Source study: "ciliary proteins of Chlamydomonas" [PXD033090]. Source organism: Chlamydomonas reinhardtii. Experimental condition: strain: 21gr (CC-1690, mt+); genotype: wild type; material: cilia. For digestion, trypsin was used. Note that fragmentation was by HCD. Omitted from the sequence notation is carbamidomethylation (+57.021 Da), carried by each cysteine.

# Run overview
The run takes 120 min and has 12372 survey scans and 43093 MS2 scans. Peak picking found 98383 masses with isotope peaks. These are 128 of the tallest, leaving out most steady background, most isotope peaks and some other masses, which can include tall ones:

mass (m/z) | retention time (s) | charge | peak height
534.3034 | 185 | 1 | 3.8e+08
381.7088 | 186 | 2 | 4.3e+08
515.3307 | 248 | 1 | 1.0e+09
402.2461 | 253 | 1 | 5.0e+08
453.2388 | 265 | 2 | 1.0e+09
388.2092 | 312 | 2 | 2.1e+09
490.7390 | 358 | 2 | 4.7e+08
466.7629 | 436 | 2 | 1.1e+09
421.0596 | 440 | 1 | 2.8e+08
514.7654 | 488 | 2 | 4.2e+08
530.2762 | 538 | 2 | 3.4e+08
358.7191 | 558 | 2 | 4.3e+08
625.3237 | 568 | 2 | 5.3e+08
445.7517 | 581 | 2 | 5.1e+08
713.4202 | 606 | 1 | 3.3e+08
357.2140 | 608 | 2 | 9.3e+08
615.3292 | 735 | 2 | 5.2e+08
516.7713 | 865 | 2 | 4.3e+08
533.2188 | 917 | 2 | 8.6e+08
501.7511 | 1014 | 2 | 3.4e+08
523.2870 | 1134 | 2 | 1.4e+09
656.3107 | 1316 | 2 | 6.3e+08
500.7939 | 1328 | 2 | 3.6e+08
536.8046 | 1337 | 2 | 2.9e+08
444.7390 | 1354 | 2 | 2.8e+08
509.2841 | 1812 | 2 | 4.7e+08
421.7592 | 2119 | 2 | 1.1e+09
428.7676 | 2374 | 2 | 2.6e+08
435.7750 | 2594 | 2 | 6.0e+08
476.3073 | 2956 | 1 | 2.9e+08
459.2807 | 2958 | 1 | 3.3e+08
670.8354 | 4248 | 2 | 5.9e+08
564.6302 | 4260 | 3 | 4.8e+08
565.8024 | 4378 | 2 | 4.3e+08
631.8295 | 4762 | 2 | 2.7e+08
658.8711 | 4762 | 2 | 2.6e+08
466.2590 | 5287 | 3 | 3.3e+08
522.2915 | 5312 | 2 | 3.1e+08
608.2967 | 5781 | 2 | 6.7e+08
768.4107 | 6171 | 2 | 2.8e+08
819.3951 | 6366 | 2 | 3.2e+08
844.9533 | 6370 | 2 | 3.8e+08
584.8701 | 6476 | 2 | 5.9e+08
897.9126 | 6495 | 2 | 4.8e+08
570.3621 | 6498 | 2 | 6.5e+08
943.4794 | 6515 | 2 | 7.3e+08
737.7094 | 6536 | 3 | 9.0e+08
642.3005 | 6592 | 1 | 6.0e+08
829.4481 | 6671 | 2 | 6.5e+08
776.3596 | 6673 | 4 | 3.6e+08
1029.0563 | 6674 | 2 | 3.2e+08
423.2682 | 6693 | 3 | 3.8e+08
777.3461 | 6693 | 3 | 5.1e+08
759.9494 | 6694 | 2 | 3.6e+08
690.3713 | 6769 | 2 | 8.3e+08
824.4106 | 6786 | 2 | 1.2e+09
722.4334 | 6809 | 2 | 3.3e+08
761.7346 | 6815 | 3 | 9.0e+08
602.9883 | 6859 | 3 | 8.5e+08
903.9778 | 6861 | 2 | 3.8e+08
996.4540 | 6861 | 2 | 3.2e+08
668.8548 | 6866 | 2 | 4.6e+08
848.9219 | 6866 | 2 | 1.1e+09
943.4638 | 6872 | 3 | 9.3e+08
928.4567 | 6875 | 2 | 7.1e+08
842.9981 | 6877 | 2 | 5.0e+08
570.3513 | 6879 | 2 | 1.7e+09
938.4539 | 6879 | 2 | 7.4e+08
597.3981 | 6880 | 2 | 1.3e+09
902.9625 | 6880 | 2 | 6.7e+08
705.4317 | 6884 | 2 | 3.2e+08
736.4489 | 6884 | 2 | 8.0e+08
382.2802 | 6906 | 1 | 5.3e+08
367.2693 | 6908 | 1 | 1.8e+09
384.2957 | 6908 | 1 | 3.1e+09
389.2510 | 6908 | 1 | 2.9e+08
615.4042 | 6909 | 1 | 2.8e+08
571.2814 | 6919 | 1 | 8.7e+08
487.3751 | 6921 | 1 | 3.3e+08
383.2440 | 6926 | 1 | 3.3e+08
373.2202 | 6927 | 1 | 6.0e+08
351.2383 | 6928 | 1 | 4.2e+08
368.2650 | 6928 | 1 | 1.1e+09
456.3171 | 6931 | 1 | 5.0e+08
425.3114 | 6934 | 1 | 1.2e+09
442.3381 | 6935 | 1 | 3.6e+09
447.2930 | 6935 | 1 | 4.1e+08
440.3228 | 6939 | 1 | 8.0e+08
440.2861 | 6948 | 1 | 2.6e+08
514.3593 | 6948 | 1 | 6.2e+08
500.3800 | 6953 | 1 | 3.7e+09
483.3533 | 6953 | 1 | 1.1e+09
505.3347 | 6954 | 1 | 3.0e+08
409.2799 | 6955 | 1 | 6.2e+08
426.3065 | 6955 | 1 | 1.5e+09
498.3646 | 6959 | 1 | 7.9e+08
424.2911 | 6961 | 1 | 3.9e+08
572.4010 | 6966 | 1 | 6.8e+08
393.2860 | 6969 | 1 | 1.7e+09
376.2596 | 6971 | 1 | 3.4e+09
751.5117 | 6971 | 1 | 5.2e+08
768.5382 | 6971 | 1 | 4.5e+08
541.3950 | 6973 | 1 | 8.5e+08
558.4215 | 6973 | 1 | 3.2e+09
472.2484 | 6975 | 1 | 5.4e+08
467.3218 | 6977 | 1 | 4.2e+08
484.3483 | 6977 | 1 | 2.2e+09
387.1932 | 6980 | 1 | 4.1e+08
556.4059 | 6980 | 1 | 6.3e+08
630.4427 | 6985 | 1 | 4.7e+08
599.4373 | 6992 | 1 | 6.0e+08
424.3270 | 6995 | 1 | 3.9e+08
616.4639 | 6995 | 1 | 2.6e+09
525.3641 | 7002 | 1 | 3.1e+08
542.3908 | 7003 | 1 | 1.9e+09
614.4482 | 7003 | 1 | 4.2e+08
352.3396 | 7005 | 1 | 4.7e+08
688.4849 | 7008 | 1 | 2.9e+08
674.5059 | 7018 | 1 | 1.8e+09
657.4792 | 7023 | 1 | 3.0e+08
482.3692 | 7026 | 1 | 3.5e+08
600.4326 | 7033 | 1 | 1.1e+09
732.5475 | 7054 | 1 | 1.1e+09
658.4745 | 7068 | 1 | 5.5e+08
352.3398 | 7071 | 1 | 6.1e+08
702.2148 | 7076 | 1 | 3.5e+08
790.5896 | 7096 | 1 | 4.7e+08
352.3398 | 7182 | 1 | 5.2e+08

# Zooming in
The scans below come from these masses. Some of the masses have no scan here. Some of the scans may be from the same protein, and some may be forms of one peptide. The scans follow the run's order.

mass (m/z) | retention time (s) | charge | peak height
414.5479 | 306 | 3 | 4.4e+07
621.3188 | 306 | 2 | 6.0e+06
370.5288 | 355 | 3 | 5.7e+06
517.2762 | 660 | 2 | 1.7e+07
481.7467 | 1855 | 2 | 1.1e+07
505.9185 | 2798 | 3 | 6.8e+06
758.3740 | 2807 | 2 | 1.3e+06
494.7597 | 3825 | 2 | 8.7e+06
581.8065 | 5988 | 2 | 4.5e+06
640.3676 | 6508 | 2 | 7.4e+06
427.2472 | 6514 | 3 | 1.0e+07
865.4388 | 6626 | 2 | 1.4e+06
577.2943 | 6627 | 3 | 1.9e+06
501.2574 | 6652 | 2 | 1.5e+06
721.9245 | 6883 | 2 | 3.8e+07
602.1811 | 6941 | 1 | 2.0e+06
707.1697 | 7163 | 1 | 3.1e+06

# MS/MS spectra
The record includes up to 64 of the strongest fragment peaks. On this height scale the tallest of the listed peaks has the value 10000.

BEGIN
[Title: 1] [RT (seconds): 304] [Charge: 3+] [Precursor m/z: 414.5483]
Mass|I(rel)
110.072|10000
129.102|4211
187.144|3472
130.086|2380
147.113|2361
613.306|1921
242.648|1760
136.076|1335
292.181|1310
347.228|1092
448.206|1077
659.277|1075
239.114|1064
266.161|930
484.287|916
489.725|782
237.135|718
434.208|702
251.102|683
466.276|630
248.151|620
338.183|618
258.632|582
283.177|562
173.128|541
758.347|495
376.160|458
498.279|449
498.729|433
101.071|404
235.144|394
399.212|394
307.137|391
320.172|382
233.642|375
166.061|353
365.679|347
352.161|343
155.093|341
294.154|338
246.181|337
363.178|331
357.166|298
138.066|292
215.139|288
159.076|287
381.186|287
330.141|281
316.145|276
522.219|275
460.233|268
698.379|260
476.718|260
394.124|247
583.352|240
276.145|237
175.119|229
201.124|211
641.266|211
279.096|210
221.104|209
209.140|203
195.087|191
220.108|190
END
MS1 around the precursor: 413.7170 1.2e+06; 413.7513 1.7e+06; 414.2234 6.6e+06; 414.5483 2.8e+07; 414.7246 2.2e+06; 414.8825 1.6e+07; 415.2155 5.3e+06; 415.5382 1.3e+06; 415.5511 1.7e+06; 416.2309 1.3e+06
Identified fragments: Imm-H = 110.072; y1-H2O = 129.102; y1-NH3 = 130.086; Imm-Y = 136.076; y1 = 147.113; internal TV-CO = 173.128; internal TV = 201.124; internal VH-CO = 209.140; internal HT-H2O = 221.104; y4-H2O++ = 233.642; internal VH = 237.135; internal HT = 239.114; y4++ = 242.648; y2 = 246.181; b2-H2O = 248.151; internal DY-CO = 251.102; b2 = 266.161; internal DY = 279.096; y5-H2O++ = 283.177; y5++ = 292.181; internal VHT-H2O = 320.172; b5++ = 330.141; internal VHT = 338.183; y3 = 347.228; internal DVH = 352.161; b3-H2O = 363.178; b3 = 381.186; internal DYD = 394.124; b7++ = 448.206; y4-H2O = 466.276; y4 = 484.287; b8-H2O++ = 489.725; b8++ = 498.729; internal KDYD = 522.219; y5 = 583.352; b5-H2O = 641.266; b5 = 659.277; y6 = 698.379; b6 = 758.347
Rank 1: HKDYDVHTVK
Chance of being right: 99%

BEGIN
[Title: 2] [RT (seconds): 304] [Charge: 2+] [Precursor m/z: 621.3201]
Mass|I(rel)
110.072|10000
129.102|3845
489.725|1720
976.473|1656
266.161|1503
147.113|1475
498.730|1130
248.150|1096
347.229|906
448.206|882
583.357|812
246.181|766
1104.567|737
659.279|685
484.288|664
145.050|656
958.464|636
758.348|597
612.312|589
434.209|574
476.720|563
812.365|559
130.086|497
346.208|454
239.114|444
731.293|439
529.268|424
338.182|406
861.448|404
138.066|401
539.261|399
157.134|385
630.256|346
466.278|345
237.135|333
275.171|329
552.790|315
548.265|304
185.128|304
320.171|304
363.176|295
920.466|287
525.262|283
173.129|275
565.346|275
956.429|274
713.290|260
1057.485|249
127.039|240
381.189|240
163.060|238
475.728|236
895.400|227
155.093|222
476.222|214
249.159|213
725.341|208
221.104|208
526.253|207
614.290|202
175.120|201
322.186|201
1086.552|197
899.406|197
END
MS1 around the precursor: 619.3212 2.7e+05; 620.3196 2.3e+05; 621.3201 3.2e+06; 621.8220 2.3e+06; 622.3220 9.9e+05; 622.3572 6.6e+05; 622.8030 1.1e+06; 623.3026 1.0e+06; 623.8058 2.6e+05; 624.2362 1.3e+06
The same neutral mass as scan 1, at another charge and at about the same time. Shared peaks include that scan's b6, b7++, b8++, y1, y2, y3, y4 and y5.
Identified fragments: Imm-H = 110.072; y1-H2O = 129.102; y1-NH3 = 130.086; y1 = 147.113; internal HT-H2O = 221.104; internal VH = 237.135; internal HT = 239.114; y2 = 246.181; b2-H2O = 248.150; b2 = 266.161; internal VHT-H2O = 320.171; internal VHT = 338.182; y3 = 347.229; b3-H2O = 363.176; b3 = 381.189; b7++ = 448.206; y4-H2O = 466.278; y4 = 484.288; b8-H2O++ = 489.725; b8++ = 498.730; b9-H2O++ = 539.261; b9++ = 548.265; y9++ = 552.790; y5-H2O = 565.346; y5 = 583.357; prec-H2O++ = 612.312; b5 = 659.279; b6 = 758.348; y7 = 861.448; b7 = 895.400; y8-H2O = 958.464; y8 = 976.473; y9-H2O = 1086.552; y9 = 1104.567
Rank 1: HKDYDVHTVK
Chance of being right: 99%

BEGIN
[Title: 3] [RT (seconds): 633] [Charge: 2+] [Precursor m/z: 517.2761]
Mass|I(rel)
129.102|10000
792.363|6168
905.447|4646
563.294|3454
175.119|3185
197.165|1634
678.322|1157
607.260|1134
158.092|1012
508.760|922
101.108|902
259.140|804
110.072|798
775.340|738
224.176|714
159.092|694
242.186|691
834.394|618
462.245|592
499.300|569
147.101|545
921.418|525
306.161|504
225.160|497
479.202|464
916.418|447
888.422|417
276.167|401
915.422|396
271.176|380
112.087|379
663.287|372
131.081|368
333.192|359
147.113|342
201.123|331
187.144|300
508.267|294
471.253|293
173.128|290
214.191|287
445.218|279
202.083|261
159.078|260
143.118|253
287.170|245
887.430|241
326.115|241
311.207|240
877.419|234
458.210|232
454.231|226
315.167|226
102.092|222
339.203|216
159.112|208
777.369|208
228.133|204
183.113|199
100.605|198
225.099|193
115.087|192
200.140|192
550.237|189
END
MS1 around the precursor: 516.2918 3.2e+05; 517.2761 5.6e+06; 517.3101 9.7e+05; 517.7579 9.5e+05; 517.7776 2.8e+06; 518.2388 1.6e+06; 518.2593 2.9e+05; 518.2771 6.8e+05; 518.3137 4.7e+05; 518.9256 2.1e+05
Identified fragments: a1 = 101.108; Imm-R-NH3 = 112.087; y1-NH3 = 158.092; Imm-W = 159.092; y1 = 175.119; internal LN-CO = 200.140; a2 = 214.191; b2-H2O = 224.176; b2-NH3 = 225.160; internal LN = 228.133; b2 = 242.186; y2-NH3 = 259.140; y2 = 276.167; b3-NH3 = 339.203; y3-NH3 = 445.218; b4-NH3 = 454.231; y3 = 462.245; b4 = 471.253; prec-H2O++ = 508.267; prec-NH3++ = 508.760; y4 = 563.294; y5 = 678.322; y6-NH3 = 775.340; y6 = 792.363; y7-H2O = 887.430; y7-NH3 = 888.422; y7 = 905.447
Rank 1: KLNDTWTR
Chance of being right: 99%

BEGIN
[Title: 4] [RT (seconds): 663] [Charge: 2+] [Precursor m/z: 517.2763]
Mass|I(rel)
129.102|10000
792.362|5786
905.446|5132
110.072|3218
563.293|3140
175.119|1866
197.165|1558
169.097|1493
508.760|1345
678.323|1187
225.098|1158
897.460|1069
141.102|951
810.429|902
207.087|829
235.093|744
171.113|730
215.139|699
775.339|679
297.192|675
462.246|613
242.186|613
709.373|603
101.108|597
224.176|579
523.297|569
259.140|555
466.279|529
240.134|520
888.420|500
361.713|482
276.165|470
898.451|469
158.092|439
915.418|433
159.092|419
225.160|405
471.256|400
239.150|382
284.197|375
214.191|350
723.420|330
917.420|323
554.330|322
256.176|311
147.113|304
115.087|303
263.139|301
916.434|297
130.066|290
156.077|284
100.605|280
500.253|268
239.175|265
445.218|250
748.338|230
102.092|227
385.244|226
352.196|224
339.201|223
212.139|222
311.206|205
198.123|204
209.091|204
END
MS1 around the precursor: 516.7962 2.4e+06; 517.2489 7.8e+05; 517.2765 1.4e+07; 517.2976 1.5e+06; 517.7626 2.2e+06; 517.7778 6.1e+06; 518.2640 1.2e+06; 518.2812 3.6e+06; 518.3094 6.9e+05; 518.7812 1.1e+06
The same precursor as scan 3. The peaks in common include scan 3's b4, y1, y2, y3, y4, y5, y6 and y7.
Identified fragments: a1 = 101.108; y1-NH3 = 158.092; Imm-W = 159.092; y1 = 175.119; a2 = 214.191; b2-H2O = 224.176; b2-NH3 = 225.160; b2 = 242.186; y2-NH3 = 259.140; y2 = 276.165; b3-NH3 = 339.201; y3-NH3 = 445.218; y3 = 462.246; b4 = 471.256; prec-NH3++ = 508.760; y4 = 563.293; y5 = 678.323; y6-NH3 = 775.339; y6 = 792.362; y7-NH3 = 888.420; y7 = 905.446
Rank 1: KLNDTWTR
Chance of being right: 99%

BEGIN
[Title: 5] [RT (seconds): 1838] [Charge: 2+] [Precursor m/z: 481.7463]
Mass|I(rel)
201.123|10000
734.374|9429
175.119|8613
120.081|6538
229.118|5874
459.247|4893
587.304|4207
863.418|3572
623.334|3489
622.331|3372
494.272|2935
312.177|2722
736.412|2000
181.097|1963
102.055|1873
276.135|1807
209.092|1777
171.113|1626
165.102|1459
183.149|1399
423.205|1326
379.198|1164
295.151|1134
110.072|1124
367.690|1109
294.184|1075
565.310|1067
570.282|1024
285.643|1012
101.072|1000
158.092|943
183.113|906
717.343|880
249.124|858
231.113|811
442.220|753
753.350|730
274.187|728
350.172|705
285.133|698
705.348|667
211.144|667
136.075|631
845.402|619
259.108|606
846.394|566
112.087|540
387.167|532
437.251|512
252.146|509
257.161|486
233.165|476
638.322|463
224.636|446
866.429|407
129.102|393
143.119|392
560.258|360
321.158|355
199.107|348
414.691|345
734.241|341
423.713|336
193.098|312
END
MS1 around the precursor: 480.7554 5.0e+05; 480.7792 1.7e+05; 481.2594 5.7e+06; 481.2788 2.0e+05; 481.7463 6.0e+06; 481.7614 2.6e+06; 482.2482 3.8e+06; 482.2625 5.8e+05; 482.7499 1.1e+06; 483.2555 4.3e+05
Identified fragments: Imm-Q = 101.072; Imm-E = 102.055; Imm-H = 110.072; Imm-R-NH3 = 112.087; Imm-F = 120.081; y1-NH3 = 158.092; y1 = 175.119; a2 = 201.123; b2 = 229.118; internal FQ = 276.135; internal FH = 285.133; y4-NH3++ = 285.643; y2-NH3 = 295.151; y2 = 312.177; y5++ = 367.690; y6-H2O++ = 423.205; y3-NH3 = 442.220; y3 = 459.247; internal FQFH = 560.258; y4-NH3 = 570.282; y4 = 587.304; y5-NH3 = 717.343; y5 = 734.374; y6-H2O = 845.402; y6-NH3 = 846.394; y6 = 863.418
Rank 1: VEFQFHR
Chance of being right: 99%

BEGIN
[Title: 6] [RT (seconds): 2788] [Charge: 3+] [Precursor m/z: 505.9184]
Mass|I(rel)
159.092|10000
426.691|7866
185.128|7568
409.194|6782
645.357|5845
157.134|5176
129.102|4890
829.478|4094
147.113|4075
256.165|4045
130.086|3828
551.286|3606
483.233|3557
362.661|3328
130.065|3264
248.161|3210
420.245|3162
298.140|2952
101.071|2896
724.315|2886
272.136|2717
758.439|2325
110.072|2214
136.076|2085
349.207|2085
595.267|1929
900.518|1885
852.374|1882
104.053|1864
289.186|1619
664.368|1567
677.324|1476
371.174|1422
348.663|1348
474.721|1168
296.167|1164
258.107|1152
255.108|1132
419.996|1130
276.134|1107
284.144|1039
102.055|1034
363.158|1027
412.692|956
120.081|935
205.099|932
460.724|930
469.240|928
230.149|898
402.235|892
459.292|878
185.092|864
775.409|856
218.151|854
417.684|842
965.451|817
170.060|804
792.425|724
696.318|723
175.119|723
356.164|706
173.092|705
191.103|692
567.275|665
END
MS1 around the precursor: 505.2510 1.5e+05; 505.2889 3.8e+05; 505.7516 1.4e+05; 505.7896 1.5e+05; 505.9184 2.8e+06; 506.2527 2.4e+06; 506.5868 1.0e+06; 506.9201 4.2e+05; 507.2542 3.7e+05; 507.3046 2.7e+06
Identified fragments: Imm-Q = 101.071; Imm-E = 102.055; Imm-M = 104.053; Imm-H = 110.072; y1-H2O = 129.102; y1-NH3 = 130.086; y1 = 147.113; Imm-W = 159.092; internal AT = 173.092; b3++ = 205.099; y2-H2O = 230.149; y2 = 248.161; b2-NH3 = 255.108; internal EQ = 258.107; b2 = 272.136; b4++ = 298.140; y3 = 349.207; b5++ = 362.661; y4-H2O = 402.235; b3 = 409.194; b6-H2O++ = 417.684; y4 = 420.245; b6++ = 426.691; b7-NH3++ = 474.721; b7++ = 483.233; y5 = 551.286; a4 = 567.275; b4 = 595.267; y6 = 664.368; a5 = 696.318; b5 = 724.315; y7-NH3 = 775.409; y7 = 792.425; b6 = 852.374; b7 = 965.451
Rank 1: DRHWEQLMATTK
Chance of being right: 99%

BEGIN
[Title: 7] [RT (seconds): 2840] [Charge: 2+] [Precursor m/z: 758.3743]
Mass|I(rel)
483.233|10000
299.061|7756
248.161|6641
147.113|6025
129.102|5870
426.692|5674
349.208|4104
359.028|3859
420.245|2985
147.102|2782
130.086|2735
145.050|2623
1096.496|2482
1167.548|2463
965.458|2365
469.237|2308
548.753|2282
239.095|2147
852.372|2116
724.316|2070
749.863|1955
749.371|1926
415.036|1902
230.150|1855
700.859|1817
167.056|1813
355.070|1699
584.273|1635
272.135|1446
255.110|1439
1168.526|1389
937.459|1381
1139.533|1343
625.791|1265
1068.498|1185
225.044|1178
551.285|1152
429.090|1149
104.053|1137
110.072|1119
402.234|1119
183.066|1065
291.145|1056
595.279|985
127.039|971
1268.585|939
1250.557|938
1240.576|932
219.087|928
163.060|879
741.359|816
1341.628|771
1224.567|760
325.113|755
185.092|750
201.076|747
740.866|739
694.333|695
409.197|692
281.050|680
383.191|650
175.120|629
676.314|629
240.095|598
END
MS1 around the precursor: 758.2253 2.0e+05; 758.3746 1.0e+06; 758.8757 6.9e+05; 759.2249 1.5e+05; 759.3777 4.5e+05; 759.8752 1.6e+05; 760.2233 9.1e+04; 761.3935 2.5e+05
Same neutral mass as scan 6, at another charge. Shared peaks include that scan's b6++, b7, b7++, y1, y2, y3, y4 and y5.
Identified fragments: Imm-M = 104.053; Imm-H = 110.072; y1-H2O = 129.102; y1-NH3 = 130.086; y1 = 147.113; y2-H2O = 230.150; y2 = 248.161; b2-NH3 = 255.110; b2 = 272.135; y3 = 349.208; y4-H2O = 402.234; b3 = 409.197; y4 = 420.245; b6++ = 426.692; b7++ = 483.233; b8++ = 548.753; y5 = 551.285; b9++ = 584.273; b4 = 595.279; b10-H2O++ = 625.791; b11-H2O++ = 676.314; y11++ = 700.859; b5 = 724.316; prec-H2O++ = 749.371; prec-NH3++ = 749.863; b6 = 852.372; a7 = 937.459; b7 = 965.458; a8 = 1068.498; b8 = 1096.496; b10 = 1268.585
Rank 1: DRHWEQLMATTK
Chance of being right: 99%

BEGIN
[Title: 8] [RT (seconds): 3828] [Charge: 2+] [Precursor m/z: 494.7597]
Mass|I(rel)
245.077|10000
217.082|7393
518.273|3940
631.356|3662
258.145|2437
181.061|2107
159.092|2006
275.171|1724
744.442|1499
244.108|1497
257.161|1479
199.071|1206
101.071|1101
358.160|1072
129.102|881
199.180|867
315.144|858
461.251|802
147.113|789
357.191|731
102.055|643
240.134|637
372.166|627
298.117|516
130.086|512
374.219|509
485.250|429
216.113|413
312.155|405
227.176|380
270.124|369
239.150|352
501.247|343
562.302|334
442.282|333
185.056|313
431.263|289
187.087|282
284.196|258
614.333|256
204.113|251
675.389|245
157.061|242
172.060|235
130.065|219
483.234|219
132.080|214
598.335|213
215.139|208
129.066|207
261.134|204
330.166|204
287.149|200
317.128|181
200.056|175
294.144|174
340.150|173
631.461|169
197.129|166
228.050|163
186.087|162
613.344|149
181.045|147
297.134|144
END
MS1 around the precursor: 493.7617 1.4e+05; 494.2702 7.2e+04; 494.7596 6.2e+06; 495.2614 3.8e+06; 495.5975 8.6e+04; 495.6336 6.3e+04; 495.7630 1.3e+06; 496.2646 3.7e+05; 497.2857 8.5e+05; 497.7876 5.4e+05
Identified fragments: Imm-Q = 101.071; Imm-E = 102.055; y1-H2O = 129.102; y1-NH3 = 130.086; y1 = 147.113; Imm-W = 159.092; internal IL-CO = 199.180; internal GW-CO = 216.113; a2 = 217.082; internal IL = 227.176; internal GW = 244.108; b2 = 245.077; y2-H2O = 257.161; y2-NH3 = 258.145; y2 = 275.171; internal ILG = 284.196; internal WQ-CO = 287.149; internal WQ = 315.144; a3 = 330.166; b3-H2O = 340.150; internal LGW = 357.191; b3 = 358.160; internal GWQ = 372.166; y3 = 461.251; internal LGWQ = 485.250; y4-NH3 = 501.247; y4 = 518.273; y5-NH3 = 614.333; y5 = 631.356; y6 = 744.442
Rank 1: DEILGWQK
Chance of being right: 99%

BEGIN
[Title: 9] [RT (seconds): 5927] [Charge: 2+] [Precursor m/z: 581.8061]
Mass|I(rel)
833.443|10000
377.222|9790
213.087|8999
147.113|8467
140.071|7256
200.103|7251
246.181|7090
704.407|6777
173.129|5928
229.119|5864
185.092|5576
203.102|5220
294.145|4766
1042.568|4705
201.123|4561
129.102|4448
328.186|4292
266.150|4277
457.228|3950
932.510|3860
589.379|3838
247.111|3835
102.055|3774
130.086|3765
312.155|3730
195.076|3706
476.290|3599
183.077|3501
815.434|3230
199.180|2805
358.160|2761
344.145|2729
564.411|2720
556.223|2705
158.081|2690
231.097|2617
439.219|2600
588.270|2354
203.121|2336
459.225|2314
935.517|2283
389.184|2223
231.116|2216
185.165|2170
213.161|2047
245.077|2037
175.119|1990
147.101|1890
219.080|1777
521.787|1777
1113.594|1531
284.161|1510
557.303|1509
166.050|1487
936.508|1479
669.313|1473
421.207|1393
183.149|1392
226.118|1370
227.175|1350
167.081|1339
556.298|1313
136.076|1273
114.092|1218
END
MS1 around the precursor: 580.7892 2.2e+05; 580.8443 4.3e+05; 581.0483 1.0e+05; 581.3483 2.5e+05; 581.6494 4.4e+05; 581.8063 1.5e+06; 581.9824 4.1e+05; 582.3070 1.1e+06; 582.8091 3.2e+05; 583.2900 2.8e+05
Identified fragments: a1 = 102.055; y1-H2O = 129.102; y1-NH3 = 130.086; y1 = 147.113; a2 = 203.102; b2-H2O = 213.087; b2 = 231.097; y2 = 246.181; b3-H2O = 312.155; internal DLV = 328.186; internal VED = 344.145; internal EDL = 358.160; y3 = 377.222; internal VEDL = 457.228; internal DLVM = 459.225; y4 = 476.290; b5-H2O = 556.223; y5 = 589.379; b6-H2O = 669.313; y6 = 704.407; y7-H2O = 815.434; y7 = 833.443; y8 = 932.510
Rank 1: ETVEDLVMVK
Chance of being right: 99%

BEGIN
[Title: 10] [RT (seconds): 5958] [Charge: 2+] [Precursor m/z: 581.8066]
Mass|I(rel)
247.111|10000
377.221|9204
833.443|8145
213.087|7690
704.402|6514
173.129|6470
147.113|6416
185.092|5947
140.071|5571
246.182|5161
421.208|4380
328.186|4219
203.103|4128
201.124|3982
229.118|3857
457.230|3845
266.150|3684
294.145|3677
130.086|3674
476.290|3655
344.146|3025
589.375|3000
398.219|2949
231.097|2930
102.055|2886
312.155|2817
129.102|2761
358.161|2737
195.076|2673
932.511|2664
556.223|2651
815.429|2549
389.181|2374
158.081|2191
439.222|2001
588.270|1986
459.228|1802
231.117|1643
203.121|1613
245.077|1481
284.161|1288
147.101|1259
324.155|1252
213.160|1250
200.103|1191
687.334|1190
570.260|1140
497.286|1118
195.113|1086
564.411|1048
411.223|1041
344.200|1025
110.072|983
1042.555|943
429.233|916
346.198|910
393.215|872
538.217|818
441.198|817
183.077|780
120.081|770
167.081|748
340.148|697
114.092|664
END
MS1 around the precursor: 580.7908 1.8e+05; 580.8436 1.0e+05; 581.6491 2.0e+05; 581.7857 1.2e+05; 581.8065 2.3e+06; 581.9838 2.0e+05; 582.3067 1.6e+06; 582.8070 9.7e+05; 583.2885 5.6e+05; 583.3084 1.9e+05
The same precursor as scan 9. The peaks in common include scan 9's y1, y2, y3, y4, y5, y6, y7 and y8.
Identified fragments: a1 = 102.055; y1-H2O = 129.102; y1-NH3 = 130.086; y1 = 147.113; internal TV-CO = 173.129; internal TV = 201.124; a2 = 203.103; internal VM-CO = 203.121; b2-H2O = 213.087; internal LV = 213.160; internal VE = 229.118; b2 = 231.097; internal VM = 231.117; internal ED = 245.077; y2 = 246.182; b3-H2O = 312.155; internal DLV = 328.186; internal EDL-H2O = 340.148; internal VED = 344.146; internal LVM = 344.200; internal EDL = 358.161; y3 = 377.221; b4-H2O = 441.198; internal VEDL = 457.230; internal DLVM = 459.228; y4 = 476.290; b5-H2O = 556.223; y5 = 589.375; y6 = 704.402; y7-H2O = 815.429; y7 = 833.443; y8 = 932.511
Rank 1: ETVEDLVMVK
Chance of being right: 99%

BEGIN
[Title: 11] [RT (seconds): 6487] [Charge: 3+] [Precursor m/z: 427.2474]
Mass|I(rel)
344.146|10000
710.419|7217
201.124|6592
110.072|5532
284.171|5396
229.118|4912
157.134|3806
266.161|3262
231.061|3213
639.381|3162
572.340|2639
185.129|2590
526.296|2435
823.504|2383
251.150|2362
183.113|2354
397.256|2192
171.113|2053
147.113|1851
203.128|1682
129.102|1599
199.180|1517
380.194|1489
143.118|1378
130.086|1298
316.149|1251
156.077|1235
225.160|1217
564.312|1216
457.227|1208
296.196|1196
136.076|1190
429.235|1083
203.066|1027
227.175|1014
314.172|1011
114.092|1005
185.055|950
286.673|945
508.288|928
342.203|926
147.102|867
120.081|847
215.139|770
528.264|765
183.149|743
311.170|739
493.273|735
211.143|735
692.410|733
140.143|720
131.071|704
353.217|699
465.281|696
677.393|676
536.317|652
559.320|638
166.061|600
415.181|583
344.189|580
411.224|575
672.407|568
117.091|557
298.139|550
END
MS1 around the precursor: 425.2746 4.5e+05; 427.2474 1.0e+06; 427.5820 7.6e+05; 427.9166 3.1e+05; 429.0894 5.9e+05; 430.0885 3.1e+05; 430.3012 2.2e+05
Identified fragments: Imm-H = 110.072; y1-H2O = 129.102; y1-NH3 = 130.086; y1 = 147.113; internal LA-CO = 157.134; internal LA = 185.129; internal LL-CO = 199.180; a2 = 201.124; internal DD-CO = 203.066; internal LL = 227.175; b2 = 229.118; internal DD = 231.061; internal LH = 251.150; y2-H2O = 266.161; y2 = 284.171; internal ALE = 314.172; a3 = 316.149; internal DLL = 342.203; b3 = 344.146; internal ELH = 380.194; y3 = 397.256; a4 = 429.235; b4 = 457.227; internal LELH = 493.273; y4-H2O = 508.288; y4 = 526.296; y5 = 639.381; y6-H2O = 692.410; y6 = 710.419; y7 = 823.504
Rank 1: LDDLLALELHK
Chance of being right: 99%

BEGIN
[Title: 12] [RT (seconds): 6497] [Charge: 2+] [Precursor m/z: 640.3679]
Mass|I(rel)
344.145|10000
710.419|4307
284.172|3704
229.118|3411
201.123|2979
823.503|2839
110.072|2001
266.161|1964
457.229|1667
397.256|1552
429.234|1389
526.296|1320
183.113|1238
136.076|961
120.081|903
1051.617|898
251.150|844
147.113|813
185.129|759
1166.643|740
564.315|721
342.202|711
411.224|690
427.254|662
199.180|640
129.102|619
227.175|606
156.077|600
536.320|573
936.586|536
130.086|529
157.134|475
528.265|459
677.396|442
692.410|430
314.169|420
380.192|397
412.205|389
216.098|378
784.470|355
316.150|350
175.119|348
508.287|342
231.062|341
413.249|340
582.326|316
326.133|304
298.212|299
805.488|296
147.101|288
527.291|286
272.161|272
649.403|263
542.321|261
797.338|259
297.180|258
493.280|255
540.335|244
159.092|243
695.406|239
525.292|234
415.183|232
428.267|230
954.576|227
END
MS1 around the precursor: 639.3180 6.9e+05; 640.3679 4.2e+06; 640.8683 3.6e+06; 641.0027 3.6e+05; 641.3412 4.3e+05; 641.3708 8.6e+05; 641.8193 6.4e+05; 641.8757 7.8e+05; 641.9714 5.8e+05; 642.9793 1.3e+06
Same neutral mass as scan 11, in a different charge state and at about the same time. Recurring here: scan 11's b3, b4, y1, y2, y3, y4, y6 and y7.
Identified fragments: Imm-H = 110.072; y1-H2O = 129.102; y1-NH3 = 130.086; y1 = 147.113; internal LA-CO = 157.134; internal LA = 185.129; internal LL-CO = 199.180; a2 = 201.123; internal LL = 227.175; b2 = 229.118; internal DD = 231.062; internal LH = 251.150; y2-H2O = 266.161; y2 = 284.172; internal LLA = 298.212; internal ALE = 314.169; a3 = 316.150; b3-H2O = 326.133; internal DLL = 342.202; b3 = 344.145; internal ELH = 380.192; y3 = 397.256; internal LALE = 427.254; a4 = 429.234; b4 = 457.229; internal LELH = 493.280; y4-H2O = 508.287; y4 = 526.296; y6-H2O = 692.410; y6 = 710.419; y7-H2O = 805.488; y7 = 823.503; y8 = 936.586; y9 = 1051.617; y10 = 1166.643
Rank 1: LDDLLALELHK
Chance of being right: 99%

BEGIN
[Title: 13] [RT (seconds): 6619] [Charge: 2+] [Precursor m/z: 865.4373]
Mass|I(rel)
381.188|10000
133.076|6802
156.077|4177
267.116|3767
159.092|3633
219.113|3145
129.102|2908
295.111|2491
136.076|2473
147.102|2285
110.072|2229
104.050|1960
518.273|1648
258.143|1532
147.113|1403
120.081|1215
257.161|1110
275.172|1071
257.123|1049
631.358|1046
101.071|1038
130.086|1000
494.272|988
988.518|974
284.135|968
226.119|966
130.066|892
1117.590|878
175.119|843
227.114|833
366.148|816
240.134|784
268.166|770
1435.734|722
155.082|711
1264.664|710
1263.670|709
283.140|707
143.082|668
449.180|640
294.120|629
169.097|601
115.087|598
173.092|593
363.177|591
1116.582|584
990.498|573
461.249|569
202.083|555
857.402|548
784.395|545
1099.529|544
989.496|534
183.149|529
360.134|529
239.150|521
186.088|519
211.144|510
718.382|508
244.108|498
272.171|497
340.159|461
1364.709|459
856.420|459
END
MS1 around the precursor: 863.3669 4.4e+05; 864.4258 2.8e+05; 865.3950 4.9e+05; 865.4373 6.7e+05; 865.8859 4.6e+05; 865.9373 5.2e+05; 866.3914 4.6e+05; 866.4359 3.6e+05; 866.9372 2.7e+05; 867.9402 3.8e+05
Compared with scan 8, the neutral mass is about 741.36 Da heavier. Recurring here: that scan's y1, y2, y3, y4 and y5. Shifted by that mass: that scan's b3 to 1099.529 (b9 here).
Identified fragments: Imm-Q = 101.071; Imm-F = 120.081; y1-H2O = 129.102; y1-NH3 = 130.086; Imm-Y = 136.076; y1 = 147.113; Imm-W = 159.092; y2-H2O = 257.161; y2-NH3 = 258.143; a2 = 267.116; y2 = 275.172; b2 = 295.111; b3 = 366.148; b4-H2O = 449.180; y3 = 461.249; y4 = 518.273; y5 = 631.358; y12++ = 718.382; prec-H2O++ = 856.420; b7 = 857.402; y8 = 988.518; b9 = 1099.529; y10 = 1263.670; y10 M+1 = 1264.664; y11 = 1364.709; y12 = 1435.734
Rank 1: YMATFKDEILGWQK
Chance of being right: 99%

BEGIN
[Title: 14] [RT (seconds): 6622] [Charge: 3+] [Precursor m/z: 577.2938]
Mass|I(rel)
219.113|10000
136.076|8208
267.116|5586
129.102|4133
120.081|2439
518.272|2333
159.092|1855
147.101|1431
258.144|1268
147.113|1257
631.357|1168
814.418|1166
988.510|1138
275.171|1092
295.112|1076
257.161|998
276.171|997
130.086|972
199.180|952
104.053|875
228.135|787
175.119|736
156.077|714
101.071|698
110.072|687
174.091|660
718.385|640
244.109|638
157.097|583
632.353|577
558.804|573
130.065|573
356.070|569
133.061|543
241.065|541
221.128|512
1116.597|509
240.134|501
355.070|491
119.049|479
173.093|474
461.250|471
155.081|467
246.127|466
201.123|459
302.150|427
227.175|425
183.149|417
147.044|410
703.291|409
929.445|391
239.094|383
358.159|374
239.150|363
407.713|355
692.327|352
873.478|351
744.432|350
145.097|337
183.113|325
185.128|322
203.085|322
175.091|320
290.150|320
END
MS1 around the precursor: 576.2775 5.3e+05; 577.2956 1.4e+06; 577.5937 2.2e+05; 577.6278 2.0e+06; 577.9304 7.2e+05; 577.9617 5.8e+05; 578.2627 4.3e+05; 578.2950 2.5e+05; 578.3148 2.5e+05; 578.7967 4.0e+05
The same neutral mass as scan 13, at another charge and at about the same time. Shared peaks include that scan's b2, y1, y2, y3, y4, y5, y8 and y12++.
Identified fragments: Imm-Q = 101.071; Imm-M = 104.053; Imm-F = 120.081; y1-H2O = 129.102; y1-NH3 = 130.086; Imm-Y = 136.076; internal AT-CO = 145.097; y1 = 147.113; internal AT-H2O = 155.081; Imm-W = 159.092; internal AT = 173.093; internal MA-CO = 175.091; internal IL-CO = 199.180; internal MA = 203.085; internal IL = 227.175; internal GW = 244.109; y2-H2O = 257.161; y2-NH3 = 258.144; a2 = 267.116; y2 = 275.171; internal FK = 276.171; b2 = 295.112; internal DEI = 358.159; y3 = 461.250; y4 = 518.272; y9++ = 558.804; y5 = 631.357; y12++ = 718.385; y6 = 744.432; y7 = 873.478; y8 = 988.510; y9 = 1116.597
Rank 1: YMATFKDEILGWQK
Chance of being right: 99%

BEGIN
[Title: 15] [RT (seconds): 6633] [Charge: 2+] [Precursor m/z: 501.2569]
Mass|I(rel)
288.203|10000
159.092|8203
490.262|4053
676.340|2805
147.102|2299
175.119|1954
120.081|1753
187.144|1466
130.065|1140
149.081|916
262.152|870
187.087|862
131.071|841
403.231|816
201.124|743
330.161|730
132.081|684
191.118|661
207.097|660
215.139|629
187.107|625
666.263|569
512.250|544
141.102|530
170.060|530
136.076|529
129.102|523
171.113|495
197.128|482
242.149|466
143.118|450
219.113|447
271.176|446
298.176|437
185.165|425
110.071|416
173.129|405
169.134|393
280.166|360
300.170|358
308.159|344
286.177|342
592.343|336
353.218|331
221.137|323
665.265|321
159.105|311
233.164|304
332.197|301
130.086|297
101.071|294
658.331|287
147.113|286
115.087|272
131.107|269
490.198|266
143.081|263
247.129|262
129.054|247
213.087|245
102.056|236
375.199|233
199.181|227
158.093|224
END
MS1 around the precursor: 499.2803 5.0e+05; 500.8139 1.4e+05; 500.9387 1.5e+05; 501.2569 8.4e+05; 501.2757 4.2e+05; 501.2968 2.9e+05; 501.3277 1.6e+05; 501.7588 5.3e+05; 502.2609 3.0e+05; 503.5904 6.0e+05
Identified fragments: Imm-Q = 101.071; y1-NH3 = 158.093; Imm-W = 159.092; y1 = 175.119; internal TL-CO = 187.144; internal TL-H2O = 197.128; b2 = 213.087; internal TL = 215.139; y2-NH3 = 271.176; y2 = 288.203; a3 = 298.176; internal LW = 300.170; b3-H2O = 308.159; y5-NH3++ = 330.161; y3 = 403.231; y4 = 490.262; b4 = 512.250; y5-H2O = 658.331; y5 = 676.340
Rank 1: (-17.03)-QTLWSDIR
Chance of being right: 99%

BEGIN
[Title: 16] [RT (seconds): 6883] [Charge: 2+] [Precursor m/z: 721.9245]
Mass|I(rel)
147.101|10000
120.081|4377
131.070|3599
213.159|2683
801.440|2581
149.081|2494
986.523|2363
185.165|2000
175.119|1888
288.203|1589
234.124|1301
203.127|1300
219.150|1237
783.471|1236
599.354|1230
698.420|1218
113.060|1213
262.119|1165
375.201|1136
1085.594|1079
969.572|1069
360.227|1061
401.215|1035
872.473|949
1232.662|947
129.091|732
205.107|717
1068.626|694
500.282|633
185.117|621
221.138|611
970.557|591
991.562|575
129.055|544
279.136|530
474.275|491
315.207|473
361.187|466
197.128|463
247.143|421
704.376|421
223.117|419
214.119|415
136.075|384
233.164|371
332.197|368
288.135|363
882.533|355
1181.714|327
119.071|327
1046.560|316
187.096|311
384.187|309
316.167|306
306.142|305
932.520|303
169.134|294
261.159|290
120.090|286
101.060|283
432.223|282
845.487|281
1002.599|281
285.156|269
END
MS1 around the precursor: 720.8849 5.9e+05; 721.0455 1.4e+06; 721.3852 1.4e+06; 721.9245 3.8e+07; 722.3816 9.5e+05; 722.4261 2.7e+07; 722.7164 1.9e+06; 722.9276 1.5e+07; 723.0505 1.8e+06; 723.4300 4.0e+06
Identified fragments: Imm-F = 120.081; y1 = 175.119; a2 = 234.124; b2 = 262.119; y2 = 288.203; internal FLV = 360.227; b3 = 375.201; b4 = 474.275; y7 = 783.471; y8 = 882.533; b9 = 969.572; y10 = 1068.626; y11 = 1181.714
Rank 1: NFLVSVPLVADLR
Chance of being right: 99%

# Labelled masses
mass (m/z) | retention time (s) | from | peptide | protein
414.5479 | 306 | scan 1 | HKDYDVHTVK | ODA11
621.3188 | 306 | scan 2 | HKDYDVHTVK | ODA11
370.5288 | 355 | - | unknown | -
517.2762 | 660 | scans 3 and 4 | KLNDTWTR | ODA11
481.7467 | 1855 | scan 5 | VEFQFHR | ODA11
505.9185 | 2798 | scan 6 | DRHWEQLMATTK | ODA11
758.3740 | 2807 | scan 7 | DRHWEQLMATTK | ODA11
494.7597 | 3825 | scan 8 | DEILGWQK | ODA11
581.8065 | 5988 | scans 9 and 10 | ETVEDLVMVK | ODA11
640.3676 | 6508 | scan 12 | LDDLLALELHK | ODA11
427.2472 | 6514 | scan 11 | LDDLLALELHK | ODA11
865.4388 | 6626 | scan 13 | YMATFKDEILGWQK | ODA11
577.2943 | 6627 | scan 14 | YMATFKDEILGWQK | ODA11
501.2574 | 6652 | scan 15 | (-17.03)-QTLWSDIR | ODA11
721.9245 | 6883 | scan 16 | NFLVSVPLVADLR | ODA11
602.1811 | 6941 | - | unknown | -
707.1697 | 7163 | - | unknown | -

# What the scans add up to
- Scans 1, 2, 3, 4, 5, 6, 7, 8, 9, 10, 11, 12, 13, 14, 15 and 16: 10 peptides of Dynein alpha chain, flagellar outer arm (ODA11, Q39610). These scans cover residues 1142-1151, 1169-1176, 1213-1225, 1231-1242, 1254-1264, 1288-1312 and 1336-1349 of its 4499 residues.